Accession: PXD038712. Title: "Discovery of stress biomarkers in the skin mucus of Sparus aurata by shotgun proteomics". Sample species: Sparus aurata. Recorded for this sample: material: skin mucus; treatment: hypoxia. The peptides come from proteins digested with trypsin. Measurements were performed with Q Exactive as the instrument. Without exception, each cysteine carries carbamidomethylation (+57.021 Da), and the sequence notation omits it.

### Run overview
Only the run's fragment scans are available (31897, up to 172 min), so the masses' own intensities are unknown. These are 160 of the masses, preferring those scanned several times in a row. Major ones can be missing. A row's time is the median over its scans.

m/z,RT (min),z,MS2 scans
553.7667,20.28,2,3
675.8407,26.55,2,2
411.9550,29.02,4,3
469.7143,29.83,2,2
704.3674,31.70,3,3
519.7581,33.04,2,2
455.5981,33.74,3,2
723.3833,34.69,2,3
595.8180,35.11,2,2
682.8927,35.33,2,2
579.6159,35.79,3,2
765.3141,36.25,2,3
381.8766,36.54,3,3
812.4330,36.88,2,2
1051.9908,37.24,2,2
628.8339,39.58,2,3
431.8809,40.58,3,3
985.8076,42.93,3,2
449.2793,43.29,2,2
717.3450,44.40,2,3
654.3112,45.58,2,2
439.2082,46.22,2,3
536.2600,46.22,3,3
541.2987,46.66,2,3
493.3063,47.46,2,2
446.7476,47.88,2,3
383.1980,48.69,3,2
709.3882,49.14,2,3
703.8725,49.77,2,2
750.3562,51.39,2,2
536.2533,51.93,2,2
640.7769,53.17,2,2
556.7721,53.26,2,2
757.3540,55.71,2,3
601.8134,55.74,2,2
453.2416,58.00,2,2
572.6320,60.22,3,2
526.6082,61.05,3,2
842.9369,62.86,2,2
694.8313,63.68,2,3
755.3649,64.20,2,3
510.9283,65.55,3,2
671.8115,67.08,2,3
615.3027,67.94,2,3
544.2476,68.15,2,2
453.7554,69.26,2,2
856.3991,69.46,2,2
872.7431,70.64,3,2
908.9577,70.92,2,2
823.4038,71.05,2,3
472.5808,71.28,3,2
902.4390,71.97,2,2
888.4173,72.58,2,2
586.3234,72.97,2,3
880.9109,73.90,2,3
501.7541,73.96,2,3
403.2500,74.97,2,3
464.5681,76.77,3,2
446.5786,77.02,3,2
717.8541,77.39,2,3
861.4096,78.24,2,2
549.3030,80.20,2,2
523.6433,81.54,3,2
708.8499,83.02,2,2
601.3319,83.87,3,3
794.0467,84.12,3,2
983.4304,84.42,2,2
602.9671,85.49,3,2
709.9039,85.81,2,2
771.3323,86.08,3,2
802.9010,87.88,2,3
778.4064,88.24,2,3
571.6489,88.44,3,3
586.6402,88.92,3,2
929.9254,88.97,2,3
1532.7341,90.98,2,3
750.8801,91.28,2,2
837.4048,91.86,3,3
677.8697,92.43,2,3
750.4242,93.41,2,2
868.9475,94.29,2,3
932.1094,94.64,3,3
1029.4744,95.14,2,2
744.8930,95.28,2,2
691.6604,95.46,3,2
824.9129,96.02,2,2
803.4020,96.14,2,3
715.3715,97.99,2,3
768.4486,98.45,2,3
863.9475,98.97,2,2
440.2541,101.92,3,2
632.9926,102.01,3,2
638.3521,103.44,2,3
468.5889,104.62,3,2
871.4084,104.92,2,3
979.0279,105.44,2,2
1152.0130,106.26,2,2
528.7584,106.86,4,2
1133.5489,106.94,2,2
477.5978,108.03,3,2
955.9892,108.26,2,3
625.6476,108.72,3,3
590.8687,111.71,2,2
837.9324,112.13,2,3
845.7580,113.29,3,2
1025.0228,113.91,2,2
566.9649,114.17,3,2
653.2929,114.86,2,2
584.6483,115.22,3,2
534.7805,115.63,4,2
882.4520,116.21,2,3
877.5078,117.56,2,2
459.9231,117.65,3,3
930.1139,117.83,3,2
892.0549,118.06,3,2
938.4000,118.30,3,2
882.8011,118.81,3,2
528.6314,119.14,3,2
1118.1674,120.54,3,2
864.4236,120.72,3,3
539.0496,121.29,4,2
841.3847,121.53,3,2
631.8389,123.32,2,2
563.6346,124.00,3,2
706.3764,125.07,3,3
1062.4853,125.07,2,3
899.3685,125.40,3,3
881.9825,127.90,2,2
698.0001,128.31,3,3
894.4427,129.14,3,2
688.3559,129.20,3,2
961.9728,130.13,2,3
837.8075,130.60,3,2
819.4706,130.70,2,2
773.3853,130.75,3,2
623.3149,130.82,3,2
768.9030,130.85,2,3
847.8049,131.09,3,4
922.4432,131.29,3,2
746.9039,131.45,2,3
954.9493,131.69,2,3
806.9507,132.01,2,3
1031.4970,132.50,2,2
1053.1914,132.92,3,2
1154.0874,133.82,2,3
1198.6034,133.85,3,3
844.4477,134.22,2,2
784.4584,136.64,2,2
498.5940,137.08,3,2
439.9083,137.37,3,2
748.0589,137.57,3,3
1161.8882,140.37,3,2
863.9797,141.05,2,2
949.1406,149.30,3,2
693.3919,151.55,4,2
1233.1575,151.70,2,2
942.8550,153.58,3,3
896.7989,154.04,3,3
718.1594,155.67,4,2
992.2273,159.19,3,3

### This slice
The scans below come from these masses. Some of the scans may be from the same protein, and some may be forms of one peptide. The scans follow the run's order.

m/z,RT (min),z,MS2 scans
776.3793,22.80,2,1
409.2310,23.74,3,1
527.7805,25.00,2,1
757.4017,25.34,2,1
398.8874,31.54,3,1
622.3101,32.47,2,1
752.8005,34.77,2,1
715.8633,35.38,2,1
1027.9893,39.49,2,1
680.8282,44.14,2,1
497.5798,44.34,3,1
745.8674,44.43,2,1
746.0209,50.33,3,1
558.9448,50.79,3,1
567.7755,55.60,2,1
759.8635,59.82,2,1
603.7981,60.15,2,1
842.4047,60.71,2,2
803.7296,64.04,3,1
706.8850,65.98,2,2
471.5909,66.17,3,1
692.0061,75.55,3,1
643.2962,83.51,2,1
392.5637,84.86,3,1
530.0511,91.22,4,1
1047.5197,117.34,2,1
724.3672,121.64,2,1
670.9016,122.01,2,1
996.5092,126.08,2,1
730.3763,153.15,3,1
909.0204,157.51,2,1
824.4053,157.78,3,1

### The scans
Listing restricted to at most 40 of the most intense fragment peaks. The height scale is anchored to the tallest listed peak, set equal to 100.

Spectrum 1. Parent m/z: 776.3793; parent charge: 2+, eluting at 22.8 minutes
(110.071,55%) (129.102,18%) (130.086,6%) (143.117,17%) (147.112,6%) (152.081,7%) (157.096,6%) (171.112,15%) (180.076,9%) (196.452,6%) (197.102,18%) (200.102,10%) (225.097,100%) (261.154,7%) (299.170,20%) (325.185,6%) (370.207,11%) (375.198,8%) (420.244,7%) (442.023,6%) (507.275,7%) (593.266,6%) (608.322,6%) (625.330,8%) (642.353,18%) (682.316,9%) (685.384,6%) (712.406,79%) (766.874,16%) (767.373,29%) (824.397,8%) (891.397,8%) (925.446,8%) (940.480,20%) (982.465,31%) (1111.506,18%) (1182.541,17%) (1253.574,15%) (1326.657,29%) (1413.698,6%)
Annotated peaks: 147.112 = y1; 420.244 = y4; 507.275 = y5; 608.322 = y6; 824.397 = y8; 925.446 = y9; 982.465 = y10; 1111.506 = y11; 1182.541 = y12; 1253.574 = y13; 171.112 = b2; 299.170 = b3; 370.207 = b4; 129.102 = y1-H2O; 130.086 = y1-NH3; 682.316 = y14-H2O^2; 143.117 = a2; 767.373 = prec-H2O^2
First choice: GIQAAEGTTDTSTTAK (confidence 0.99)
Source protein: Mitogen-activated protein kinase (MAPK7, A0A671YGZ2)

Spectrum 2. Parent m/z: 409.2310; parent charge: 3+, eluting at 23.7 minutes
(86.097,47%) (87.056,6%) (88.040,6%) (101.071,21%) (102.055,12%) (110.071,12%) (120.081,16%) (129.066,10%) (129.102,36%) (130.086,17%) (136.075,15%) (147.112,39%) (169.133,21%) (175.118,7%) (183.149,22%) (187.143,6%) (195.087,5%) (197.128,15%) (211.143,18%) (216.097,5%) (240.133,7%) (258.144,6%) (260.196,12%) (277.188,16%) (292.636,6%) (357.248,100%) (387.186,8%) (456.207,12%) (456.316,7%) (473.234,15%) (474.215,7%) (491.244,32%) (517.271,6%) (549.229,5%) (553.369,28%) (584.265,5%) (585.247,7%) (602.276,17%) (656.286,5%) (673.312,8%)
Annotated peaks: 147.112 = y1; 260.196 = y2; 357.248 = y3; 456.316 = y4; 553.369 = y5; 277.188 = y5^2; 258.144 = b2; 387.186 = b3; 474.215 = b4; 602.276 = b5; 673.312 = b6; 129.102 = y1-H2O; 130.086 = y1-NH3; 240.133 = b2-H2O; 456.207 = b4-H2O; 584.265 = b5-H2O; 585.247 = b5-NH3; 292.636 = b5-H2O^2; 656.286 = b6-NH3; 169.133 = int(PV-CO); 183.149 = int(PL-CO); 197.128 = int(PV); 211.143 = int(PL); 216.097 = int(SQ); 86.097 = immonium L/I; 101.071 = immonium Q; 102.055 = immonium E
First choice: KEESQAPVPLK (confidence 0.99)
Source protein: a variant or close relative of SERPINE1 mRNA binding protein 1a (SERBP1, A0A671W122)

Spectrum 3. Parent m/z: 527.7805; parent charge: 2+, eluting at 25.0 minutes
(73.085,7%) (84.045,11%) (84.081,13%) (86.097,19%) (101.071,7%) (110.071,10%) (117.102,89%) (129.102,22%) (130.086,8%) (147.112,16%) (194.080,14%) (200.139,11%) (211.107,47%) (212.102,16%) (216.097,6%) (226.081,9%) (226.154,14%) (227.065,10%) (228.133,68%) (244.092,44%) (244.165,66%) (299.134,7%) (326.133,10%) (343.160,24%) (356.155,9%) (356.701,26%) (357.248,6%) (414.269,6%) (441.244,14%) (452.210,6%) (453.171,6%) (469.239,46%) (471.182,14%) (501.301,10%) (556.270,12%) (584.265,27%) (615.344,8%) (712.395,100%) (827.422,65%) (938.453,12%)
Annotated peaks: 147.112 = y1; 244.165 = y2; 357.248 = y3; 414.269 = y4; 501.301 = y5; 615.344 = y6; 712.395 = y7; 356.701 = y7^2; 827.422 = y8; 228.133 = b2; 343.160 = b3; 129.102 = y1-H2O; 130.086 = y1-NH3; 226.154 = y2-H2O; 938.453 = y9-NH3; 469.239 = y9-H2O^2; 211.107 = b2-NH3; 326.133 = b3-NH3; 200.139 = a2; 212.102 = int(PN); 216.097 = int(QD-CO); 244.092 = int(QD); 299.134 = int(PNS); 356.155 = int(PNSG); 84.045 = immonium Q-NH3; 84.081 = immonium K-NH3; 86.097 = immonium L/I; 101.071 = immonium Q
First choice: VQDPNSGLPK (confidence 0.99)
Source protein: Drebrin-like b (DBNL, A0A671YCF7)

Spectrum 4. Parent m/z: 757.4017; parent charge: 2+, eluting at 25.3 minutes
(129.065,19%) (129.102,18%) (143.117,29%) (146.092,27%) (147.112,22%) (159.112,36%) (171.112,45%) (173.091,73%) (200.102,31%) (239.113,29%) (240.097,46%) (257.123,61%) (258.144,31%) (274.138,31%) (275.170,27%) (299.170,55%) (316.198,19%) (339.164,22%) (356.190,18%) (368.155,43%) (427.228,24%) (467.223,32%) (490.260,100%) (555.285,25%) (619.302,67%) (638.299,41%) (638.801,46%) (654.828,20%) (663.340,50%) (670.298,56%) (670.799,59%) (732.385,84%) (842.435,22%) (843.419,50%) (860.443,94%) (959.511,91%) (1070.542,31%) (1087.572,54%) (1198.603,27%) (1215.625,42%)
Annotated peaks: 959.511 = y8; 1087.572 = y9; 427.228 = b3; 555.285 = b4; 1070.542 = y9-NH3
First choice: [+42.0106]-ERVQHM[+15.9949]TKSAIR (confidence 0.60)
Source protein: Phospholamban (pln1, A0A671UYA7), if the peptide is right

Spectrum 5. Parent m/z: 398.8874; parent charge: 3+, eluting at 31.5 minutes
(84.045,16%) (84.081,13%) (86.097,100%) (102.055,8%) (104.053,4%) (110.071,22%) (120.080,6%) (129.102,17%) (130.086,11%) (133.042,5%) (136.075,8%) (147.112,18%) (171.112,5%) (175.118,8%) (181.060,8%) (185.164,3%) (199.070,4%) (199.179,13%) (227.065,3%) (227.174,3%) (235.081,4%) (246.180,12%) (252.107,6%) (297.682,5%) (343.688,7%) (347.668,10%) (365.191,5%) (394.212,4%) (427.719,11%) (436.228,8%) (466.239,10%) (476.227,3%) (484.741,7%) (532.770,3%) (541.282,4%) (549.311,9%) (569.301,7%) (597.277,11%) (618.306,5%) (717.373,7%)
Annotated peaks: 147.112 = y1; 246.180 = y2; 618.306 = y5; 717.373 = y6; 427.719 = y7^2; 484.741 = y8^2; 541.282 = y9^2; 227.174 = b2; 129.102 = y1-H2O; 130.086 = y1-NH3; 476.227 = y8-NH3^2; 532.770 = y9-NH3^2; 199.179 = a2; 252.107 = int(NH); 365.191 = int(LNH); 84.045 = immonium E-H2O; 84.081 = immonium K-NH3; 86.097 = immonium L/I; 102.055 = immonium E; 110.071 = immonium H
First choice: ILNHVNEEVK (confidence 0.99)
Source protein: Rho guanine nucleotide exchange factor (GEF) 1 (arhgef1, A0A671WCT3)

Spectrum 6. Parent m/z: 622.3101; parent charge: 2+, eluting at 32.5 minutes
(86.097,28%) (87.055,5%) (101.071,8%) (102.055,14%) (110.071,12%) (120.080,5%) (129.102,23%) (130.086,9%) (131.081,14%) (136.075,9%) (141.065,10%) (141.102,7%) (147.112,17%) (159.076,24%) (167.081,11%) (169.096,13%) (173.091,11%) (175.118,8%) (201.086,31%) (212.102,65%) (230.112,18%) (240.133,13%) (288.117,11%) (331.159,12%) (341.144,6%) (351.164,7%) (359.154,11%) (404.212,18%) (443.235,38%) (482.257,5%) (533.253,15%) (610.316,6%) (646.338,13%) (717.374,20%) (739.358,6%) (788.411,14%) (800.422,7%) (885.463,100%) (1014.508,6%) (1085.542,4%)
Annotated peaks: 147.112 = y1; 404.212 = y4; 533.253 = y5; 646.338 = y6; 717.374 = y7; 788.411 = y8; 885.463 = y9; 443.235 = y9^2; 1014.508 = y10; 1085.542 = y11; 159.076 = b2; 230.112 = b3; 359.154 = b4; 129.102 = y1-H2O; 130.086 = y1-NH3; 141.065 = b2-H2O; 212.102 = b3-H2O; 341.144 = b4-H2O; 131.081 = a2; 331.159 = a4; 141.102 = int(PA-CO); 169.096 = int(PA); 173.091 = int(AE-CO); 201.086 = int(AE); 240.133 = int(PAA); 288.117 = int(SAE); 482.257 = int(PAALE); 86.097 = immonium L/I; 102.055 = immonium E
First choice: ASAEPAALEGAEK (confidence 0.99)
Source protein: Cytochrome c oxidase copper chaperone (LOC115588595, A0A671UER7)

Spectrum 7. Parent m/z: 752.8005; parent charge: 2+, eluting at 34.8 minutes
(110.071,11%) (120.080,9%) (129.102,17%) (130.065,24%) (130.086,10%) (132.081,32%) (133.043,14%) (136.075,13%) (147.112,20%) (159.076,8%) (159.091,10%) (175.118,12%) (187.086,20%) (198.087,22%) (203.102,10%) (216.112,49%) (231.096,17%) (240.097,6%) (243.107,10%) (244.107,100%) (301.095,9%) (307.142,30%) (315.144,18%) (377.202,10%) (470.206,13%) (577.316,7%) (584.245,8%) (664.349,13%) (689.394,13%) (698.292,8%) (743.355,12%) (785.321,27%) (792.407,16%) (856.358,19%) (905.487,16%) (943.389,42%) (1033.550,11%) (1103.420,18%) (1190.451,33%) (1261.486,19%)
Annotated peaks: 147.112 = y1; 307.142 = y2; 470.206 = y3; 584.245 = y4; 698.292 = y5; 785.321 = y6; 856.358 = y7; 943.389 = y8; 1103.420 = y9; 1190.451 = y10; 1261.486 = y11; 244.107 = b2; 315.144 = b3; 129.102 = y1-H2O; 130.086 = y1-NH3; 216.112 = a2; 159.076 = int(AS); 133.043 = immonium C(cam); 136.075 = immonium Y; 159.091 = immonium W
First choice: GWASCSASNNYCK (confidence 0.99)
Source protein: Phospholipase A2 (LOC115581783, A0A671XF29)
Likely also present: TENQQLQSSLTEK (2+, m/z 753.38): 231.096 = b2; 377.202 = y3; 577.316 = y5; 664.349 = y6; 792.407 = y7; 905.487 = y8; 1033.550 = y9

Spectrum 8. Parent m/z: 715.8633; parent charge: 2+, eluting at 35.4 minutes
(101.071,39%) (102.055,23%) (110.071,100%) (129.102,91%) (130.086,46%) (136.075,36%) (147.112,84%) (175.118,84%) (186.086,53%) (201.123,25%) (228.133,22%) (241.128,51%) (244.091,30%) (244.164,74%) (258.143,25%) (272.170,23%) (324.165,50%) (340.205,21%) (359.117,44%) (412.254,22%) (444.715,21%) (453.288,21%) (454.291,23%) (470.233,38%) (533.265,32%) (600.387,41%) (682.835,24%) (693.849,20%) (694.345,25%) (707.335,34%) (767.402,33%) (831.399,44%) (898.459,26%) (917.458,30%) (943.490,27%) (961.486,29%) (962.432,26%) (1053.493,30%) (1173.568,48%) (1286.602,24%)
Annotated peaks: 175.118 = y1; 533.265 = y4; 961.486 = y8; 1173.568 = y10; 470.233 = b4; 898.459 = b8; 241.128 = b2-NH3; 101.071 = immonium Q; 102.055 = immonium E
First choice: TRPDLLSDETQR (confidence 0.90)
Source protein: Rho guanine nucleotide exchange factor (GEF) 1 (arhgef1, A0A671WCT3)

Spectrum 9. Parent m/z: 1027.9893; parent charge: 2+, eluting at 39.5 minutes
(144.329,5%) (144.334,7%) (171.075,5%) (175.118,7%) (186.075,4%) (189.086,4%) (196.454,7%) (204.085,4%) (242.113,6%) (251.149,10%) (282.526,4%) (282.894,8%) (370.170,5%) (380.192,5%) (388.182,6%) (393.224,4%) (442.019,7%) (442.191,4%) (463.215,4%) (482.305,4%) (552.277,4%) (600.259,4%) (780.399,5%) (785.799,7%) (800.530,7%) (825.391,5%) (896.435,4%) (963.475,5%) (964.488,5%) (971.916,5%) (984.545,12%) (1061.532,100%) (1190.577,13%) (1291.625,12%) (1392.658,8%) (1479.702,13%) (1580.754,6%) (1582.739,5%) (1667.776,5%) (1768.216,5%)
Annotated peaks: 175.118 = y1; 393.224 = y3; 780.399 = y7; 964.488 = y9; 1061.532 = y10; 1190.577 = y11; 1291.625 = y12; 1392.658 = y13; 1479.702 = y14; 1580.754 = y15; 1667.776 = y16; 189.086 = b2; 388.182 = b4; 825.391 = y16-H2O^2; 171.075 = b2-H2O; 242.113 = b3-H2O; 370.170 = b4-H2O
First choice: STAQSTSTTEPPSSQATAFR (confidence 0.99)
Source protein: Polymerase (DNA-directed), delta interacting protein 3 (poldip3, A0A671UKT3)

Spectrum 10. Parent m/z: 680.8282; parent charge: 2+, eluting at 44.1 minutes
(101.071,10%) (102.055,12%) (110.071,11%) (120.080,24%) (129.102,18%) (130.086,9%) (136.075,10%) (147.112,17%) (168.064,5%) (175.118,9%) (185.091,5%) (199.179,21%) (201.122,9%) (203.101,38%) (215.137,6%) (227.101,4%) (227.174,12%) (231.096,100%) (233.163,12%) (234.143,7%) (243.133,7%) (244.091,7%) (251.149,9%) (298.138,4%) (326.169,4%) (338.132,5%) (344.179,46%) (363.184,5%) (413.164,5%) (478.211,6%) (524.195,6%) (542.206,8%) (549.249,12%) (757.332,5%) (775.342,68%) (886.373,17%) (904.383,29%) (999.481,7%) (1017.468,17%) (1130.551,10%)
Annotated peaks: 147.112 = y1; 234.143 = y2; 363.184 = y3; 478.211 = y4; 549.249 = y5; 775.342 = y7; 904.383 = y8; 1017.468 = y9; 1130.551 = y10; 231.096 = b2; 344.179 = b3; 129.102 = y1-H2O; 130.086 = y1-NH3; 757.332 = y7-H2O; 886.373 = y8-H2O; 326.169 = b3-H2O; 203.101 = a2; 199.179 = int(LI-CO); 215.137 = int(EL-CO); 227.101 = int(EP); 227.174 = int(LI); 243.133 = int(EL); 298.138 = int(PEA); 413.164 = int(PEAD); 542.206 = int(PEADE); 102.055 = immonium E
First choice: TELIEPEADESK (confidence 0.99)
Source protein: SERPINE1 mRNA binding protein 1a (SERBP1, A0A671W122)

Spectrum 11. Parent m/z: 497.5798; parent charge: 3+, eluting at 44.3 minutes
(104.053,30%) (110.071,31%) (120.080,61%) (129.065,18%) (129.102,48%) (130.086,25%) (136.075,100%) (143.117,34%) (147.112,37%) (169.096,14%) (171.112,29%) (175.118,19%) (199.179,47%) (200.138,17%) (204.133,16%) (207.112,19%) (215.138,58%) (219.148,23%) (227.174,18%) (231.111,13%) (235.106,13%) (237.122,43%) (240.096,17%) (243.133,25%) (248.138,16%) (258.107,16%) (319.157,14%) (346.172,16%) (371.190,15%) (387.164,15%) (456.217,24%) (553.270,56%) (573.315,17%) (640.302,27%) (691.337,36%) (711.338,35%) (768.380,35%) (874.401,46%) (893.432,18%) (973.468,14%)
Annotated peaks: 147.112 = y1; 204.133 = y2; 319.157 = y3; 456.217 = y4; 553.270 = y5; 640.302 = y6; 711.338 = y7; 874.401 = y8; 973.468 = y9; 243.133 = b2; 371.190 = b3; 129.102 = y1-H2O; 130.086 = y1-NH3; 215.138 = a2; 207.112 = int(YA-CO); 235.106 = int(YA); 240.096 = int(EQ-H2O); 258.107 = int(EQ); 110.071 = immonium H; 120.080 = immonium F; 136.075 = immonium Y
First choice: IEQFVYASPHDGK (confidence 0.99)
Source protein: Serine--tRNA ligase, cytoplasmic (SARS1, A0A671UBC4)

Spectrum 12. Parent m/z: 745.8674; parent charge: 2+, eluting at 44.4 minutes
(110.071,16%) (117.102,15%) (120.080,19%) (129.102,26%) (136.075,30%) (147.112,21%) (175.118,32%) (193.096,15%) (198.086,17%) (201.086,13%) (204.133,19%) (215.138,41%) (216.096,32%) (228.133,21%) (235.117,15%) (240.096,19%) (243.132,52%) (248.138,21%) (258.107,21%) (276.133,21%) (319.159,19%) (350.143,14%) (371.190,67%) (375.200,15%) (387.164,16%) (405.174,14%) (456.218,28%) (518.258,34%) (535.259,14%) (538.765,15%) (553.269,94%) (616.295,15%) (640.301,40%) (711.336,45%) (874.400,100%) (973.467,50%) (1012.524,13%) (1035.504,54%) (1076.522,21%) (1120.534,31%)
Same neutral mass as scan 11, in a different charge state and at about the same time. Shared peaks include that scan's y2, y3, y4, y5, y6, y7, y8 and y9.
Annotated peaks: 147.112 = y1; 204.133 = y2; 319.159 = y3; 456.218 = y4; 553.269 = y5; 640.301 = y6; 711.336 = y7; 874.400 = y8; 973.467 = y9; 1120.534 = y10; 243.132 = b2; 371.190 = b3; 518.258 = b4; 1035.504 = b9; 129.102 = y1-H2O; 535.259 = y5-H2O; 215.138 = a2; 235.117 = int(PH); 240.096 = int(EQ-H2O); 248.138 = int(QF-CO); 258.107 = int(EQ); 276.133 = int(QF); 350.143 = int(PHD); 375.200 = int(QFV); 387.164 = int(EQF-H2O); 405.174 = int(EQF); 110.071 = immonium H; 120.080 = immonium F; 136.075 = immonium Y
First choice: IEQFVYASPHDGK (confidence 0.99)
Source protein: Serine--tRNA ligase, cytoplasmic (SARS1, A0A671UBC4)

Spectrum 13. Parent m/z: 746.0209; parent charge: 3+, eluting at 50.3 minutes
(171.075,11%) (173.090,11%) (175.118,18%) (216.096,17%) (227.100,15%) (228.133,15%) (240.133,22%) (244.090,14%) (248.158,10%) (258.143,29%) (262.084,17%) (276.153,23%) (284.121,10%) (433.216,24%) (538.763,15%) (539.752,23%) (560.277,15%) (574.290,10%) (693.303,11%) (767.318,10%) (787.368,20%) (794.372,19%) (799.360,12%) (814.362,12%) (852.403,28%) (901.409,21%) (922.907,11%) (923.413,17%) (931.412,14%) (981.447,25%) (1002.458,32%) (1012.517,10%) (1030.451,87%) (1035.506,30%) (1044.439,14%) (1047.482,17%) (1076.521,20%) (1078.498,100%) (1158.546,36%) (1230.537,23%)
Annotated peaks: 276.153 = y2; 852.403 = y8; 981.447 = y9; 1078.498 = y10; 539.752 = y10^2; 433.216 = b3; 787.368 = b7; 901.409 = b9; 1030.451 = b10; 1158.546 = b11; 814.362 = b16^2; 931.412 = b18^2; 258.143 = y2-H2O; 922.907 = b18-NH3^2; 1002.458 = a10; 227.100 = int(PE); 244.090 = int(GEG); 284.121 = int(PEG); 923.413 = b18-NH3^2 iso1
First choice: FERPAGEGGEKPEGGEFSVEK (confidence 0.99)
Source protein: SERPINE1 mRNA binding protein 1a (SERBP1, A0A671W122)

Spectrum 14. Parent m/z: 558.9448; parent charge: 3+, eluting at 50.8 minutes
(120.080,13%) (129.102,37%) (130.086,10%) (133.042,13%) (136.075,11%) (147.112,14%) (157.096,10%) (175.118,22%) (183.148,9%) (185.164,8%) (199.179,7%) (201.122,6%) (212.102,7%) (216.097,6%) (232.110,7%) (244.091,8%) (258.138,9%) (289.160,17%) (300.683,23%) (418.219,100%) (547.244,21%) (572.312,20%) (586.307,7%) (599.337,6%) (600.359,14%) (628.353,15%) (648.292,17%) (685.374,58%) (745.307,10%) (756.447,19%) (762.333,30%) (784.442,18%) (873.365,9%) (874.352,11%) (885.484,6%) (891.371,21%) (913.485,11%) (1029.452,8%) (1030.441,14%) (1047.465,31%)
Annotated peaks: 175.118 = y1; 289.160 = y2; 547.244 = y4; 648.292 = y5; 762.333 = y6; 891.371 = y7; 1047.465 = y9; 418.219 = b3; 258.138 = b4^2; 628.353 = b5; 685.374 = b6; 784.442 = b7; 913.485 = b8; 745.307 = y6-NH3; 873.365 = y7-H2O; 874.352 = y7-NH3; 1029.452 = y9-H2O; 1030.441 = y9-NH3; 600.359 = a5; 756.447 = a7; 885.484 = a8; 129.102 = int(GV-CO); 157.096 = int(GV); 212.102 = int(NP); 216.097 = int(NT); 244.091 = int(EN); 120.080 = immonium F
First choice: RFNPIGVENTEENR (confidence 0.99)
Source protein: Fructose-bisphosphate aldolase (ALDOC, A0A671WRF5)

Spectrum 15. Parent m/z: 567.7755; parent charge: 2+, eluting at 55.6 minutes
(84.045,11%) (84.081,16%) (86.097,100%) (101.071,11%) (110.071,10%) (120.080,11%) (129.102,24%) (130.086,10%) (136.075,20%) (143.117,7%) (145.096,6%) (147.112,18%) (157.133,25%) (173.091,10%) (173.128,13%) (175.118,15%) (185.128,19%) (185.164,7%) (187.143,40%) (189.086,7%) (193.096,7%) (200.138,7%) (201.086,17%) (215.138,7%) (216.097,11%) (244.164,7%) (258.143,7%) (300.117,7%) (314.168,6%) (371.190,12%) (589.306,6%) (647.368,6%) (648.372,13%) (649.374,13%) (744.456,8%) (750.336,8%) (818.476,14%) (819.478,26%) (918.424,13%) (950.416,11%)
Annotated peaks: 175.118 = y1; 750.336 = y6; 950.416 = y8; 185.128 = b2; 157.133 = a2; 314.168 = int(LAE); 84.045 = immonium E-H2O; 86.097 = immonium L/I; 120.080 = immonium F
First choice: ALAEDFDTPR (confidence 0.90)
Source protein: Probable cysteine--tRNA ligase, mitochondrial (cars2, A0A671U8D0)

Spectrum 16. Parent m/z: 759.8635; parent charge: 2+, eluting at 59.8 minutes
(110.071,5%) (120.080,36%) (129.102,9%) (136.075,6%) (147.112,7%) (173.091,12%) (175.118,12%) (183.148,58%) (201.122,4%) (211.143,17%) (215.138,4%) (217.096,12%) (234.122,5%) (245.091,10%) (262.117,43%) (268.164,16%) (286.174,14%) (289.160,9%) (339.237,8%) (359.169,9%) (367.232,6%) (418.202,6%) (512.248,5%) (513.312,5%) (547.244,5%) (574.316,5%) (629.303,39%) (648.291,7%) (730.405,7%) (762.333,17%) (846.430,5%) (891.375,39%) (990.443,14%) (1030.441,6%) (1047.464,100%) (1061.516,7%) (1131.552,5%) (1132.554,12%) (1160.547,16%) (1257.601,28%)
Compared with scan 14, the neutral mass is about 156.10 Da lighter. Shared peaks include scan 14's y1, y2, y4, y5, y6, y7 and y9. Moved by the same mass: scan 14's b3 to 262.117 (b2 here).
Annotated peaks: 175.118 = y1; 289.160 = y2; 418.202 = y3; 547.244 = y4; 648.291 = y5; 762.333 = y6; 891.375 = y7; 990.443 = y8; 1047.464 = y9; 1160.547 = y10; 1257.601 = y11; 629.303 = y11^2; 262.117 = b2; 359.169 = b3; 1030.441 = y9-NH3; 245.091 = b2-NH3; 512.248 = b5-NH3; 234.122 = a2; 183.148 = int(PI-CO); 211.143 = int(PI); 268.164 = int(PIG); 367.232 = int(PIGV); 120.080 = immonium F
First choice: FNPIGVENTEENR (confidence 0.99)
Source protein: Fructose-bisphosphate aldolase (ALDOC, A0A671WRF5)

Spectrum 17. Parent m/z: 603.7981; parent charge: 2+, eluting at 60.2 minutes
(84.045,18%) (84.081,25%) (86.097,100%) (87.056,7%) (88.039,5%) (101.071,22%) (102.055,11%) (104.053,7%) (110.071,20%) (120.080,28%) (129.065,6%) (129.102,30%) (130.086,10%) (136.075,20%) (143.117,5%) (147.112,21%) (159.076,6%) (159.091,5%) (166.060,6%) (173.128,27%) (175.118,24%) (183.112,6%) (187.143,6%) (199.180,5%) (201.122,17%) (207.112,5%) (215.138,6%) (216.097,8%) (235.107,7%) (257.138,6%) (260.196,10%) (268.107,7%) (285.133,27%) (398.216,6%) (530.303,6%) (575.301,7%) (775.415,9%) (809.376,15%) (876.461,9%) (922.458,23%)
Annotated peaks: 175.118 = y1; 809.376 = y7; 922.458 = y8; 285.133 = b2; 398.216 = b3; 257.138 = a2; 173.128 = int(LS-CO); 183.112 = int(LS-H2O); 201.122 = int(LS); 86.097 = immonium L/I; 88.039 = immonium D; 110.071 = immonium H; 120.080 = immonium F
First choice: FHLSSPDTFR (confidence 0.90)
Source protein: Unconventional myosin-VI (MYO6, A0A671USU8)

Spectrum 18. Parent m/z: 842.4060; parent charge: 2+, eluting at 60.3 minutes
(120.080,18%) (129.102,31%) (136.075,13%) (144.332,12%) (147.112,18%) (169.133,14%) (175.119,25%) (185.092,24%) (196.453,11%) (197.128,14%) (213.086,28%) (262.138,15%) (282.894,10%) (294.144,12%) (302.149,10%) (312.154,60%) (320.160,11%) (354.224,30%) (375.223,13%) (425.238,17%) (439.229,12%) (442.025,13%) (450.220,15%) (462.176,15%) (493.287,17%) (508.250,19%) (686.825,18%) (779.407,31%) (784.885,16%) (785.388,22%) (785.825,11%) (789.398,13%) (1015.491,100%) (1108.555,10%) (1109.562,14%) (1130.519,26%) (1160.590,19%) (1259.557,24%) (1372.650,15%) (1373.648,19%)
Annotated peaks: 175.119 = y1; 439.229 = y3; 789.398 = y6; 1015.491 = y8; 508.250 = y8^2; 1130.519 = y9; 1259.557 = y10; 1372.650 = y11; 686.825 = y11^2; 784.885 = y13^2; 213.086 = b2; 312.154 = b3; 425.238 = b4; 294.144 = b3-H2O; 185.092 = a2; 169.133 = int(PV-CO); 197.128 = int(PV); 136.075 = immonium Y; 785.388 = y13^2 iso1; 1373.648 = y11 iso1
First choice: DPVLEDPEHNVYTR (confidence 0.99)
Source protein: 5'-AMP-activated protein kinase subunit gamma-1 (PRKAG1, A0A671TH56)

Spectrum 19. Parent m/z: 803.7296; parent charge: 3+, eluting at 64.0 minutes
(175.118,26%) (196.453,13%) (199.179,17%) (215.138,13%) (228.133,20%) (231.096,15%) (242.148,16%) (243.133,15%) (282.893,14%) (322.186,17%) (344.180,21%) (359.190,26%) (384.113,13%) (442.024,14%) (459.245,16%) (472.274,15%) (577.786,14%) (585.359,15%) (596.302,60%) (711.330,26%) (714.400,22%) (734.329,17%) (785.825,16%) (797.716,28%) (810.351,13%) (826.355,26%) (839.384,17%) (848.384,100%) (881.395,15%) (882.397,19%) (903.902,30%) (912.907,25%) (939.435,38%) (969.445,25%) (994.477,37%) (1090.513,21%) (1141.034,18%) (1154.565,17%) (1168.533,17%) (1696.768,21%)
Annotated peaks: 175.118 = y1; 322.186 = y2; 459.245 = y3; 596.302 = y4; 711.330 = y5; 826.355 = y6; 939.435 = y7; 1154.565 = y9; 577.786 = y9^2; 848.384 = y14^2; 912.907 = y15^2; 969.445 = y16^2; 1090.513 = y18^2; 1141.034 = y19^2; 359.190 = b3; 472.274 = b4; 585.359 = b5; 714.400 = b6; 839.384 = y14-H2O^2; 903.902 = y15-H2O^2; 797.716 = prec-H2O^3; 215.138 = int(EL-CO); 231.096 = int(TE); 243.133 = int(EL); 344.180 = int(TEL)
First choice: KTELIEPEADESKLDDHHFR (confidence 0.99)
Source protein: SERPINE1 mRNA binding protein 1a (SERBP1, A0A671W122)

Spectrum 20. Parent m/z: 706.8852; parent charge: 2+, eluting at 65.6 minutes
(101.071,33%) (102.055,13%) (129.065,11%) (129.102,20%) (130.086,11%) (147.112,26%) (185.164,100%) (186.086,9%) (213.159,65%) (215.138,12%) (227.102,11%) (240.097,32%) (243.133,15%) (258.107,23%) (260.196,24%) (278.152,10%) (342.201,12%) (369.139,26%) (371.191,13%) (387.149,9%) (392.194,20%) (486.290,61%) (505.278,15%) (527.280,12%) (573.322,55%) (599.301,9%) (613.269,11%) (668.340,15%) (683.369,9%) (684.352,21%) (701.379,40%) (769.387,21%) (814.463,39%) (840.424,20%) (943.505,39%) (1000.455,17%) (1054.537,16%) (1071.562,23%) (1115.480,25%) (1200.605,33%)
Annotated peaks: 147.112 = y1; 260.196 = y2; 486.290 = y4; 573.322 = y5; 701.379 = y6; 814.463 = y7; 943.505 = y8; 1071.562 = y9; 1200.605 = y10; 213.159 = b2; 342.201 = b3; 599.301 = b5; 129.102 = y1-H2O; 130.086 = y1-NH3; 683.369 = y6-H2O; 684.352 = y6-NH3; 1054.537 = y9-NH3; 527.280 = y9-H2O^2; 185.164 = a2; 215.138 = int(LE-CO); 227.102 = int(PE); 240.097 = int(EQ-H2O); 243.133 = int(LE); 258.107 = int(EQ); 369.139 = int(EQE-H2O); 371.191 = int(LEQ); 387.149 = int(EQE); 101.071 = immonium Q; 102.055 = immonium E
First choice: VLEQEIQSPELK (confidence 0.99)
Source protein: Protein S100-A5-like (s100w, A0A671WB74)

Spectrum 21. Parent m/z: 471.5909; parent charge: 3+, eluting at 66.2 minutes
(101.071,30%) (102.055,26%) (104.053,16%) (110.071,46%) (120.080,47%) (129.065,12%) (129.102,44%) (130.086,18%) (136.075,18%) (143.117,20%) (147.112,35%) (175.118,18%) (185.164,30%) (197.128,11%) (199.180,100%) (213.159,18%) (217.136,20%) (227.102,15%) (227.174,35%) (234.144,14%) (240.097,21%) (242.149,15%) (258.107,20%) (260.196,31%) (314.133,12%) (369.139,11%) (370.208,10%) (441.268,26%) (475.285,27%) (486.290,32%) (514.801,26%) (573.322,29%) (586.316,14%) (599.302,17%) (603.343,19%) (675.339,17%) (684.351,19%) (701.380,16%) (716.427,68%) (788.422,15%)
Same neutral mass as scan 20, in a different charge state. Recurring here: scan 20's b2, b5, y1, y2, y4, y5 and y6.
Annotated peaks: 147.112 = y1; 260.196 = y2; 486.290 = y4; 573.322 = y5; 701.380 = y6; 213.159 = b2; 599.302 = b5; 129.102 = y1-H2O; 130.086 = y1-NH3; 684.351 = y6-NH3; 185.164 = a2; 314.133 = int(SPE); 101.071 = immonium Q; 102.055 = immonium E
First choice: VLEQEIQSPELK (confidence 0.99)
Source protein: Protein S100-A5-like (s100w, A0A671WB74)

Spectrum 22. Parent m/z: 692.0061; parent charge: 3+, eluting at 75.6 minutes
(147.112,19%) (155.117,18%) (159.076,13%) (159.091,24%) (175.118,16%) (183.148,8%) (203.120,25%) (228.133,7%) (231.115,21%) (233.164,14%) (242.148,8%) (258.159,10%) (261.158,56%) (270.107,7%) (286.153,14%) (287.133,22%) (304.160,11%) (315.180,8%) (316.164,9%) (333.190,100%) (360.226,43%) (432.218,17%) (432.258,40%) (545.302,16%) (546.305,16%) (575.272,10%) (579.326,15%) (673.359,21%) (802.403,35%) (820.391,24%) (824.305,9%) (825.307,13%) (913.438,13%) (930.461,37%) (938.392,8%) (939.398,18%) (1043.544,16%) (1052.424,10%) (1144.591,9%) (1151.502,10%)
Annotated peaks: 175.118 = y1; 304.160 = y2; 432.218 = y3; 545.302 = y4; 673.359 = y5; 802.403 = y6; 930.461 = y7; 1043.544 = y8; 1144.591 = y9; 159.076 = b2; 287.133 = b3; 286.153 = y2-H2O; 913.438 = y7-NH3; 270.107 = b3-NH3
First choice: SAQLGTENETLQEQLQER (confidence 0.99)
Source protein: Golgin A4 (GOLGA4, A0A671YR02)

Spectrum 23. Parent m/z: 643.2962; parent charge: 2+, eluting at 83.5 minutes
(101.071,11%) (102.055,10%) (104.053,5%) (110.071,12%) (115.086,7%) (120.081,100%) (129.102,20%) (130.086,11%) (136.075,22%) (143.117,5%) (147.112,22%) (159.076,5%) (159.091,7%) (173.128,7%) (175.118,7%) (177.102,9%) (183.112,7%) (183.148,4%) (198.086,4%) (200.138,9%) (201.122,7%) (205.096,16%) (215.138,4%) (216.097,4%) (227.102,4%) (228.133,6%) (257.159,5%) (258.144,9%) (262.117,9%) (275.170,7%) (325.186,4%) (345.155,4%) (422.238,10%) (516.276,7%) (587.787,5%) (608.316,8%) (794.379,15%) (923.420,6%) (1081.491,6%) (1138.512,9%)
Annotated peaks: 147.112 = y1; 275.170 = y2; 422.238 = y3; 608.316 = y4; 794.379 = y6; 923.420 = y7; 1081.491 = y9; 1138.512 = y10; 205.096 = b2; 262.117 = b3; 129.102 = y1-H2O; 130.086 = y1-NH3; 257.159 = y2-H2O; 258.144 = y2-NH3; 345.155 = b4-H2O; 177.102 = a2; 159.076 = int(GT); 198.086 = int(GGT-H2O); 216.097 = int(GGT); 101.071 = immonium Q; 102.055 = immonium E; 120.081 = immonium F; 159.091 = immonium W
First choice: FGGTEGEWFQK (confidence 0.99)
Source protein: Rho guanine nucleotide exchange factor (GEF) 1 (arhgef1, A0A671WCT3)

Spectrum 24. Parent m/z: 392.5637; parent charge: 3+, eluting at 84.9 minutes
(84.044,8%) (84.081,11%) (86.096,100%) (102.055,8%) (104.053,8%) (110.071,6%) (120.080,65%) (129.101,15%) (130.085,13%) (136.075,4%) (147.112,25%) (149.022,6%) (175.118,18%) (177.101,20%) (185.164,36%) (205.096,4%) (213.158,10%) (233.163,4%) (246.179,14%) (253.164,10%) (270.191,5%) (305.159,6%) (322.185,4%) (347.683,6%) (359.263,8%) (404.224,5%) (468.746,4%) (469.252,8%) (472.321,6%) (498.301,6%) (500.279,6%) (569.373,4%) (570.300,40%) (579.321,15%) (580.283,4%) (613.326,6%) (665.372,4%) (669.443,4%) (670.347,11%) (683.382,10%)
Annotated peaks: 147.112 = y1; 246.179 = y2; 359.263 = y3; 270.191 = b2; 498.301 = b4; 613.326 = b5; 670.347 = b6; 129.101 = y1-H2O; 130.085 = y1-NH3; 253.164 = b2-NH3; 177.101 = int(GF-CO); 185.164 = int(IV-CO); 205.096 = int(GF); 213.158 = int(IV); 84.081 = immonium K-NH3; 86.096 = immonium L/I; 120.080 = immonium F
First choice: LRLDDGFIVK (confidence 0.99)
Source protein: Rho guanine nucleotide exchange factor (GEF) 1 (arhgef1, A0A671WCT3)

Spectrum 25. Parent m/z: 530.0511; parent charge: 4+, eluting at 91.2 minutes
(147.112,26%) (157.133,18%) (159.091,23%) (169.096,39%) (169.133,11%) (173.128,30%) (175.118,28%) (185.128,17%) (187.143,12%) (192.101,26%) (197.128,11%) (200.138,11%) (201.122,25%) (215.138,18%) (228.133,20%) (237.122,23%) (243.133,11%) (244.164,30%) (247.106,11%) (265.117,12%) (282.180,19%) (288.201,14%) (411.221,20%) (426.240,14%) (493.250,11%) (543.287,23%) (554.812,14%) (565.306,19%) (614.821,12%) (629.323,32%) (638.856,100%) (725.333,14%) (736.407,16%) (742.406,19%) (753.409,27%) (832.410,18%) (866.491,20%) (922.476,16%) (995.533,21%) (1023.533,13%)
Annotated peaks: 147.112 = y1; 753.409 = y6; 866.491 = y7; 995.533 = y8; 554.812 = y9^2; 638.856 = y11^2; 426.240 = y11^3; 201.122 = b2; 629.323 = b6; 742.406 = b7; 173.128 = a2; 157.133 = int(AL-CO); 169.096 = int(PA); 169.133 = int(VP-CO); 185.128 = int(AL); 197.128 = int(VP); 200.138 = int(VQ-CO); 215.138 = int(LE-CO); 228.133 = int(VQ); 243.133 = int(LE); 282.180 = int(PAL); 411.221 = int(PALE)
First choice: ISSVQNIVPALEIANQHRK (confidence 0.99)
Source protein: 60 kDa heat shock protein, mitochondrial (HSPD1, A0A671YK64)

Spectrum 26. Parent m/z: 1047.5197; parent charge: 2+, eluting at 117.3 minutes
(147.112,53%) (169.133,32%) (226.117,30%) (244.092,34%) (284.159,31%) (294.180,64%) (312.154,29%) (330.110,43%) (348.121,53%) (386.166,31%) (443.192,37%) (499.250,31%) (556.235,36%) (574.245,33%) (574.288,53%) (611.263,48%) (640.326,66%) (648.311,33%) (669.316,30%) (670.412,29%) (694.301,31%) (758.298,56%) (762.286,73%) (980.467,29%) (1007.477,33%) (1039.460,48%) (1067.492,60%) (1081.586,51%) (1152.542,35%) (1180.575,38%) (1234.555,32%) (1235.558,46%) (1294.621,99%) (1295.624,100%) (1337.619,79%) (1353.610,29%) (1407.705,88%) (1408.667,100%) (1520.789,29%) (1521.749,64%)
Annotated peaks: 147.112 = y1; 294.180 = y2; 980.467 = y9; 1067.492 = y10; 1180.575 = y11; 1294.621 = y12; 1407.705 = y13; 1520.789 = y14; 574.245 = b6; 556.235 = b6-H2O; 669.316 = b7-H2O; 386.166 = int(QDAA); 1295.624 = y12 iso1
First choice: STQDAALINLSNGEEASVFK (confidence 0.90)
Source protein: Histone-arginine methyltransferase CARM1 (CARM1, A0A671UKB4)

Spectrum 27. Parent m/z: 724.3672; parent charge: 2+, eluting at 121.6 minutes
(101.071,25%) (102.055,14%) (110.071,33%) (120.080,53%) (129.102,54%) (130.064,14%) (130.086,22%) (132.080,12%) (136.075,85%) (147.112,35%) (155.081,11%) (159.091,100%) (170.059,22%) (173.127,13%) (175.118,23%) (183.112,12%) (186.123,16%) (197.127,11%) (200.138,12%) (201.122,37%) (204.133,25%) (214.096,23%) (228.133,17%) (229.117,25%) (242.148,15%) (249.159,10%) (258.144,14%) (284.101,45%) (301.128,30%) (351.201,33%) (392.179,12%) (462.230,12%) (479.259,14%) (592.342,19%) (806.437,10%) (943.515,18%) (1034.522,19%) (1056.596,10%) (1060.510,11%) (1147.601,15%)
Annotated peaks: 147.112 = y1; 204.133 = y2; 351.201 = y3; 479.259 = y4; 592.342 = y5; 806.437 = y7; 1034.522 = y9; 1147.601 = y10; 301.128 = b2; 129.102 = y1-H2O; 130.086 = y1-NH3; 186.123 = y2-H2O; 462.230 = y4-NH3; 284.101 = b2-NH3; 200.138 = int(NL-CO); 228.133 = int(NL); 242.148 = int(LQ); 101.071 = immonium Q; 120.080 = immonium F; 159.091 = immonium W
First choice: WNLNNDVLQFGK (confidence 0.99)
Source protein: Thiamine pyrophosphokinase (tpk1, A0A671VZ59)

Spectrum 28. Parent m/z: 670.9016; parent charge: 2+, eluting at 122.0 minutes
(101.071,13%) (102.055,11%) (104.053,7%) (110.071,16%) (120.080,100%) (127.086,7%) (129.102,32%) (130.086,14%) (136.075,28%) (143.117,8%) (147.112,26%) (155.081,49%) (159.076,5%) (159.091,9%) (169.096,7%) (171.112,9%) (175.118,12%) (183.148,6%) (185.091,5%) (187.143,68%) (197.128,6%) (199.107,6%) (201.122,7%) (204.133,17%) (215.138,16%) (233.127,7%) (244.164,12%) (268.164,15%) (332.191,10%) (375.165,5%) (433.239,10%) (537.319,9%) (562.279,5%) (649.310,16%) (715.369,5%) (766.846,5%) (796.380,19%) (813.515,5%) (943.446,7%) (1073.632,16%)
Annotated peaks: 147.112 = y1; 813.515 = y7; 1073.632 = y9; 537.319 = y9^2; 155.081 = b2; 268.164 = b3; 129.102 = y1-H2O; 130.086 = y1-NH3; 127.086 = a2; 375.165 = int(PYN); 715.369 = int(PYNIQV); 101.071 = immonium Q; 136.075 = immonium Y
First choice: PGLPYNIQVLVK (confidence 0.75)
Source protein: Complement component 5 (c5, A0A671TKG8), if the peptide is right

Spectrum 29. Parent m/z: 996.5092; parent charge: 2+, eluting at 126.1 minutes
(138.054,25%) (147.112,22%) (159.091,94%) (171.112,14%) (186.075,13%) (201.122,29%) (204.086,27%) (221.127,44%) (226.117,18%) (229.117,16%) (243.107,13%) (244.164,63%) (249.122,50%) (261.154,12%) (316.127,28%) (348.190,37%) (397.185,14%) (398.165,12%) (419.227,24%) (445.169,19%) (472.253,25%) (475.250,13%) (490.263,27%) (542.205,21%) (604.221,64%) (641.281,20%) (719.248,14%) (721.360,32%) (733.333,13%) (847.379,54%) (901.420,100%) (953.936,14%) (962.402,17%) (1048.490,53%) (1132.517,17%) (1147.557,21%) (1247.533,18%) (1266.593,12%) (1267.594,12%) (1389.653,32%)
Annotated peaks: 147.112 = y1; 261.154 = y2; 475.250 = y4; 733.333 = y6; 901.420 = y8; 1048.490 = y9; 1147.557 = y10; 1389.653 = y12; 249.122 = b2; 348.190 = b3; 419.227 = b4; 490.263 = b5; 472.253 = b5-H2O; 221.127 = a2; 171.112 = int(VA); 243.107 = int(NQ); 542.205 = int(PAEED)
First choice: TFVAAINQVFPAEEDVNK (confidence 0.99)
Source protein: Unconventional myosin-VI (MYO6, A0A671USU8)

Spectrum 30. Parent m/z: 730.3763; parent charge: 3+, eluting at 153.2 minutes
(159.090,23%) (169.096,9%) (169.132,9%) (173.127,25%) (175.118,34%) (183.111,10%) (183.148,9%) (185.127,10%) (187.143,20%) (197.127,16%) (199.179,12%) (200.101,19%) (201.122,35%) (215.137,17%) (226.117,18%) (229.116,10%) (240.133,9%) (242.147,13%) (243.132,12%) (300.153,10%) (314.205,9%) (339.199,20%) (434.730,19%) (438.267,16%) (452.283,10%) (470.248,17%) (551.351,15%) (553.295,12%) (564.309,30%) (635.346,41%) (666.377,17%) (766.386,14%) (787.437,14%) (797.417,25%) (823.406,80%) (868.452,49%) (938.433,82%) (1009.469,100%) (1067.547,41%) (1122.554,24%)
Annotated peaks: 175.118 = y1; 564.309 = y4; 635.346 = y5; 766.386 = y6; 823.406 = y7; 938.433 = y8; 1009.469 = y9; 1122.554 = y10; 339.199 = b3; 452.283 = b4; 551.351 = b5; 666.377 = b6; 797.417 = b7; 868.452 = b8; 1067.547 = b10; 183.148 = a2; 185.127 = int(IA); 200.101 = int(AQ); 215.137 = int(IE-CO); 226.117 = int(PQ); 242.147 = int(QL); 243.132 = int(IE); 300.153 = int(IAD); 438.267 = int(PQLV); 553.295 = int(PQLVD)
First choice: LPQLVDMAAQIADGMAFIER (confidence 0.98)
Source protein: Tyrosine-protein kinase (yes1, A0A671V5B3)

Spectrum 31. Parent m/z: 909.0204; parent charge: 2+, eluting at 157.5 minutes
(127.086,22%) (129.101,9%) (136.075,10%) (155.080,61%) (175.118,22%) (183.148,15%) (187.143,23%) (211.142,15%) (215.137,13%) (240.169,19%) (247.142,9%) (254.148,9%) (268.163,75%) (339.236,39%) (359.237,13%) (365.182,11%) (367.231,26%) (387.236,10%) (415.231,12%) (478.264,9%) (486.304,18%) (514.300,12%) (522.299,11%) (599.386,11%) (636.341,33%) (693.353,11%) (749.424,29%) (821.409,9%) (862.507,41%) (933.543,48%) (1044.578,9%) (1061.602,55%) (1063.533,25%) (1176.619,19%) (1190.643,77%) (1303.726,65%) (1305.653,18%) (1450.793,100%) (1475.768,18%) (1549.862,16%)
Annotated peaks: 175.118 = y1; 359.237 = y3; 522.299 = y4; 636.341 = y5; 749.424 = y6; 862.507 = y7; 933.543 = y8; 1061.602 = y9; 1190.643 = y10; 1303.726 = y11; 1450.793 = y12; 1549.862 = y13; 155.080 = b2; 268.163 = b3; 367.231 = b4; 514.300 = b5; 1044.578 = y9-NH3; 127.086 = a2; 240.169 = a3; 339.236 = a4; 486.304 = a5; 183.148 = int(PL-CO); 211.142 = int(PL); 247.142 = int(VF); 136.075 = immonium Y
First choice: GPLVFLEQALINYALR (confidence 0.99)
Source protein: Serine--tRNA ligase, cytoplasmic (SARS1, A0A671UBC4)
Likely also present: TLQGLEIELQSQLSMK (2+, m/z 909.49): 215.137 = b2; 365.182 = y3; 478.264 = y4; 693.353 = y6; 821.409 = y7; 1063.533 = y9; 1176.619 = y10; 1305.653 = y11; 1475.768 = y13

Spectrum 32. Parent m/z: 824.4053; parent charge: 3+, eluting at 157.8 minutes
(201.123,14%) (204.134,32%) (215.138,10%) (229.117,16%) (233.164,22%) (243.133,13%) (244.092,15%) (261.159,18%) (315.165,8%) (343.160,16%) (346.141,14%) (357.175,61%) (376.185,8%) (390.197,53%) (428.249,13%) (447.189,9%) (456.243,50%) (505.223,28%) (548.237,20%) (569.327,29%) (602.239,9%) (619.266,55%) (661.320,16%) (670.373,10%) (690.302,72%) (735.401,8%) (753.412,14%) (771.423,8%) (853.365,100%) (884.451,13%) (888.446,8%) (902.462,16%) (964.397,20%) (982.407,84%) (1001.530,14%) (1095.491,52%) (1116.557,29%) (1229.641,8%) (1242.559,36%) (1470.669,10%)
Annotated peaks: 204.134 = y2; 390.197 = y4; 505.223 = y5; 619.266 = y6; 690.302 = y7; 853.365 = y8; 982.407 = y9; 1095.491 = y10; 1242.559 = y11; 1470.669 = y13; 229.117 = b2; 357.175 = b3; 456.243 = b4; 569.327 = b5; 670.373 = b6; 771.423 = b7; 902.462 = b8; 1001.530 = b9; 1116.557 = b10; 1229.641 = b11; 315.165 = y3-H2O; 602.239 = y6-NH3; 964.397 = y9-H2O; 753.412 = b7-H2O; 884.451 = b8-H2O; 201.123 = a2; 428.249 = a4; 215.138 = int(IT); 233.164 = int(IF-CO); 243.133 = int(LE); 244.092 = int(DQ); 261.159 = int(IF); 343.160 = int(DQV); 346.141 = int(MVD); 376.185 = int(DIF); 447.189 = int(TMVD)
First choice: LDQVITTMVDIFLEYANDGEGK (confidence 0.99)
Source protein: Protein S100-A5-like (s100w, A0A671WB74)

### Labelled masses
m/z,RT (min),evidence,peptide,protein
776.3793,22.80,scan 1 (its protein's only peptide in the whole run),GIQAAEGTTDTSTTAK,MAPK7 (rests on one peptide)
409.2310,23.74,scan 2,KEESQAPVPLK,a variant or close relative of SERBP1
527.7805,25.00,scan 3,VQDPNSGLPK,DBNL
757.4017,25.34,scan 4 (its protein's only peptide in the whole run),[+42.0106]-ERVQHM[+15.9949]TKSAIR (uncertain),"pln1, if the peptide is right (rests on one peptide)"
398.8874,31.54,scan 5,ILNHVNEEVK,arhgef1
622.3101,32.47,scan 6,ASAEPAALEGAEK,Cytochrome c oxidase copper chaperone (A0A671UER7)
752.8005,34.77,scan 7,GWASCSASNNYCK,Phospholipase A2 (A0A671XF29)
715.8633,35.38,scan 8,TRPDLLSDETQR,arhgef1
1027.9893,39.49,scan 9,STAQSTSTTEPPSSQATAFR,poldip3
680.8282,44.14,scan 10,TELIEPEADESK,SERBP1
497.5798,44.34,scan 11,IEQFVYASPHDGK,SARS1
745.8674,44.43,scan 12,IEQFVYASPHDGK,SARS1
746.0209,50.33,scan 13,FERPAGEGGEKPEGGEFSVEK,SERBP1
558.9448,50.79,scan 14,RFNPIGVENTEENR,ALDOC
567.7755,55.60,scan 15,ALAEDFDTPR,cars2
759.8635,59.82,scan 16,FNPIGVENTEENR,ALDOC
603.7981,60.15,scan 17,FHLSSPDTFR,MYO6
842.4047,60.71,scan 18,DPVLEDPEHNVYTR,PRKAG1
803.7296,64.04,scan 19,KTELIEPEADESKLDDHHFR,SERBP1
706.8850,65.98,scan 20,VLEQEIQSPELK,s100w
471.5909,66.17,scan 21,VLEQEIQSPELK,s100w
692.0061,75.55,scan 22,SAQLGTENETLQEQLQER,GOLGA4
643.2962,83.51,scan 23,FGGTEGEWFQK,arhgef1
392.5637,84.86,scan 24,LRLDDGFIVK,arhgef1
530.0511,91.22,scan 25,ISSVQNIVPALEIANQHRK,HSPD1
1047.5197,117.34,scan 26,STQDAALINLSNGEEASVFK,CARM1
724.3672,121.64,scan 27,WNLNNDVLQFGK,tpk1
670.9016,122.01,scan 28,PGLPYNIQVLVK (uncertain),"Complement component 5 (A0A671TKG8), if the peptide is right"
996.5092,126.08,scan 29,TFVAAINQVFPAEEDVNK,MYO6
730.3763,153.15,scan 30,LPQLVDMAAQIADGMAFIER,yes1
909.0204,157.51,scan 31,GPLVFLEQALINYALR,SARS1
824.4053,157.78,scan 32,LDQVITTMVDIFLEYANDGEGK,s100w

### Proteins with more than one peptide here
- Scans 2, 10, 13 and 19: 4 peptides of SERPINE1 mRNA binding protein 1a (SERBP1, A0A671W122) or of its close relatives.
- Scans 5, 8, 23 and 24: 4 peptides of Rho guanine nucleotide exchange factor (GEF) 1 (arhgef1, A0A671WCT3). These scans cover residues 172-183, 630-639, 649-659 and 747-756 of its 1127 residues.
- Scans 11, 12 and 31: 2 peptides of Serine--tRNA ligase, cytoplasmic (SARS1, A0A671UBC4). These scans cover residues 240-255 and 366-378 of its 553 residues.
- Scans 14 and 16: 2 peptides of Fructose-bisphosphate aldolase (ALDOC, A0A671WRF5). These scans cover residues 104-117 of its 424 residues.
- Scans 17 and 29: 2 peptides of Unconventional myosin-VI (MYO6, A0A671USU8). These scans cover residues 40-57 and 263-272 of its 1268 residues.
- Scans 20, 21 and 32: 2 peptides of Protein S100-A5-like (s100w, A0A671WB74). These scans cover residues 4-25 and 37-48 of its 110 residues.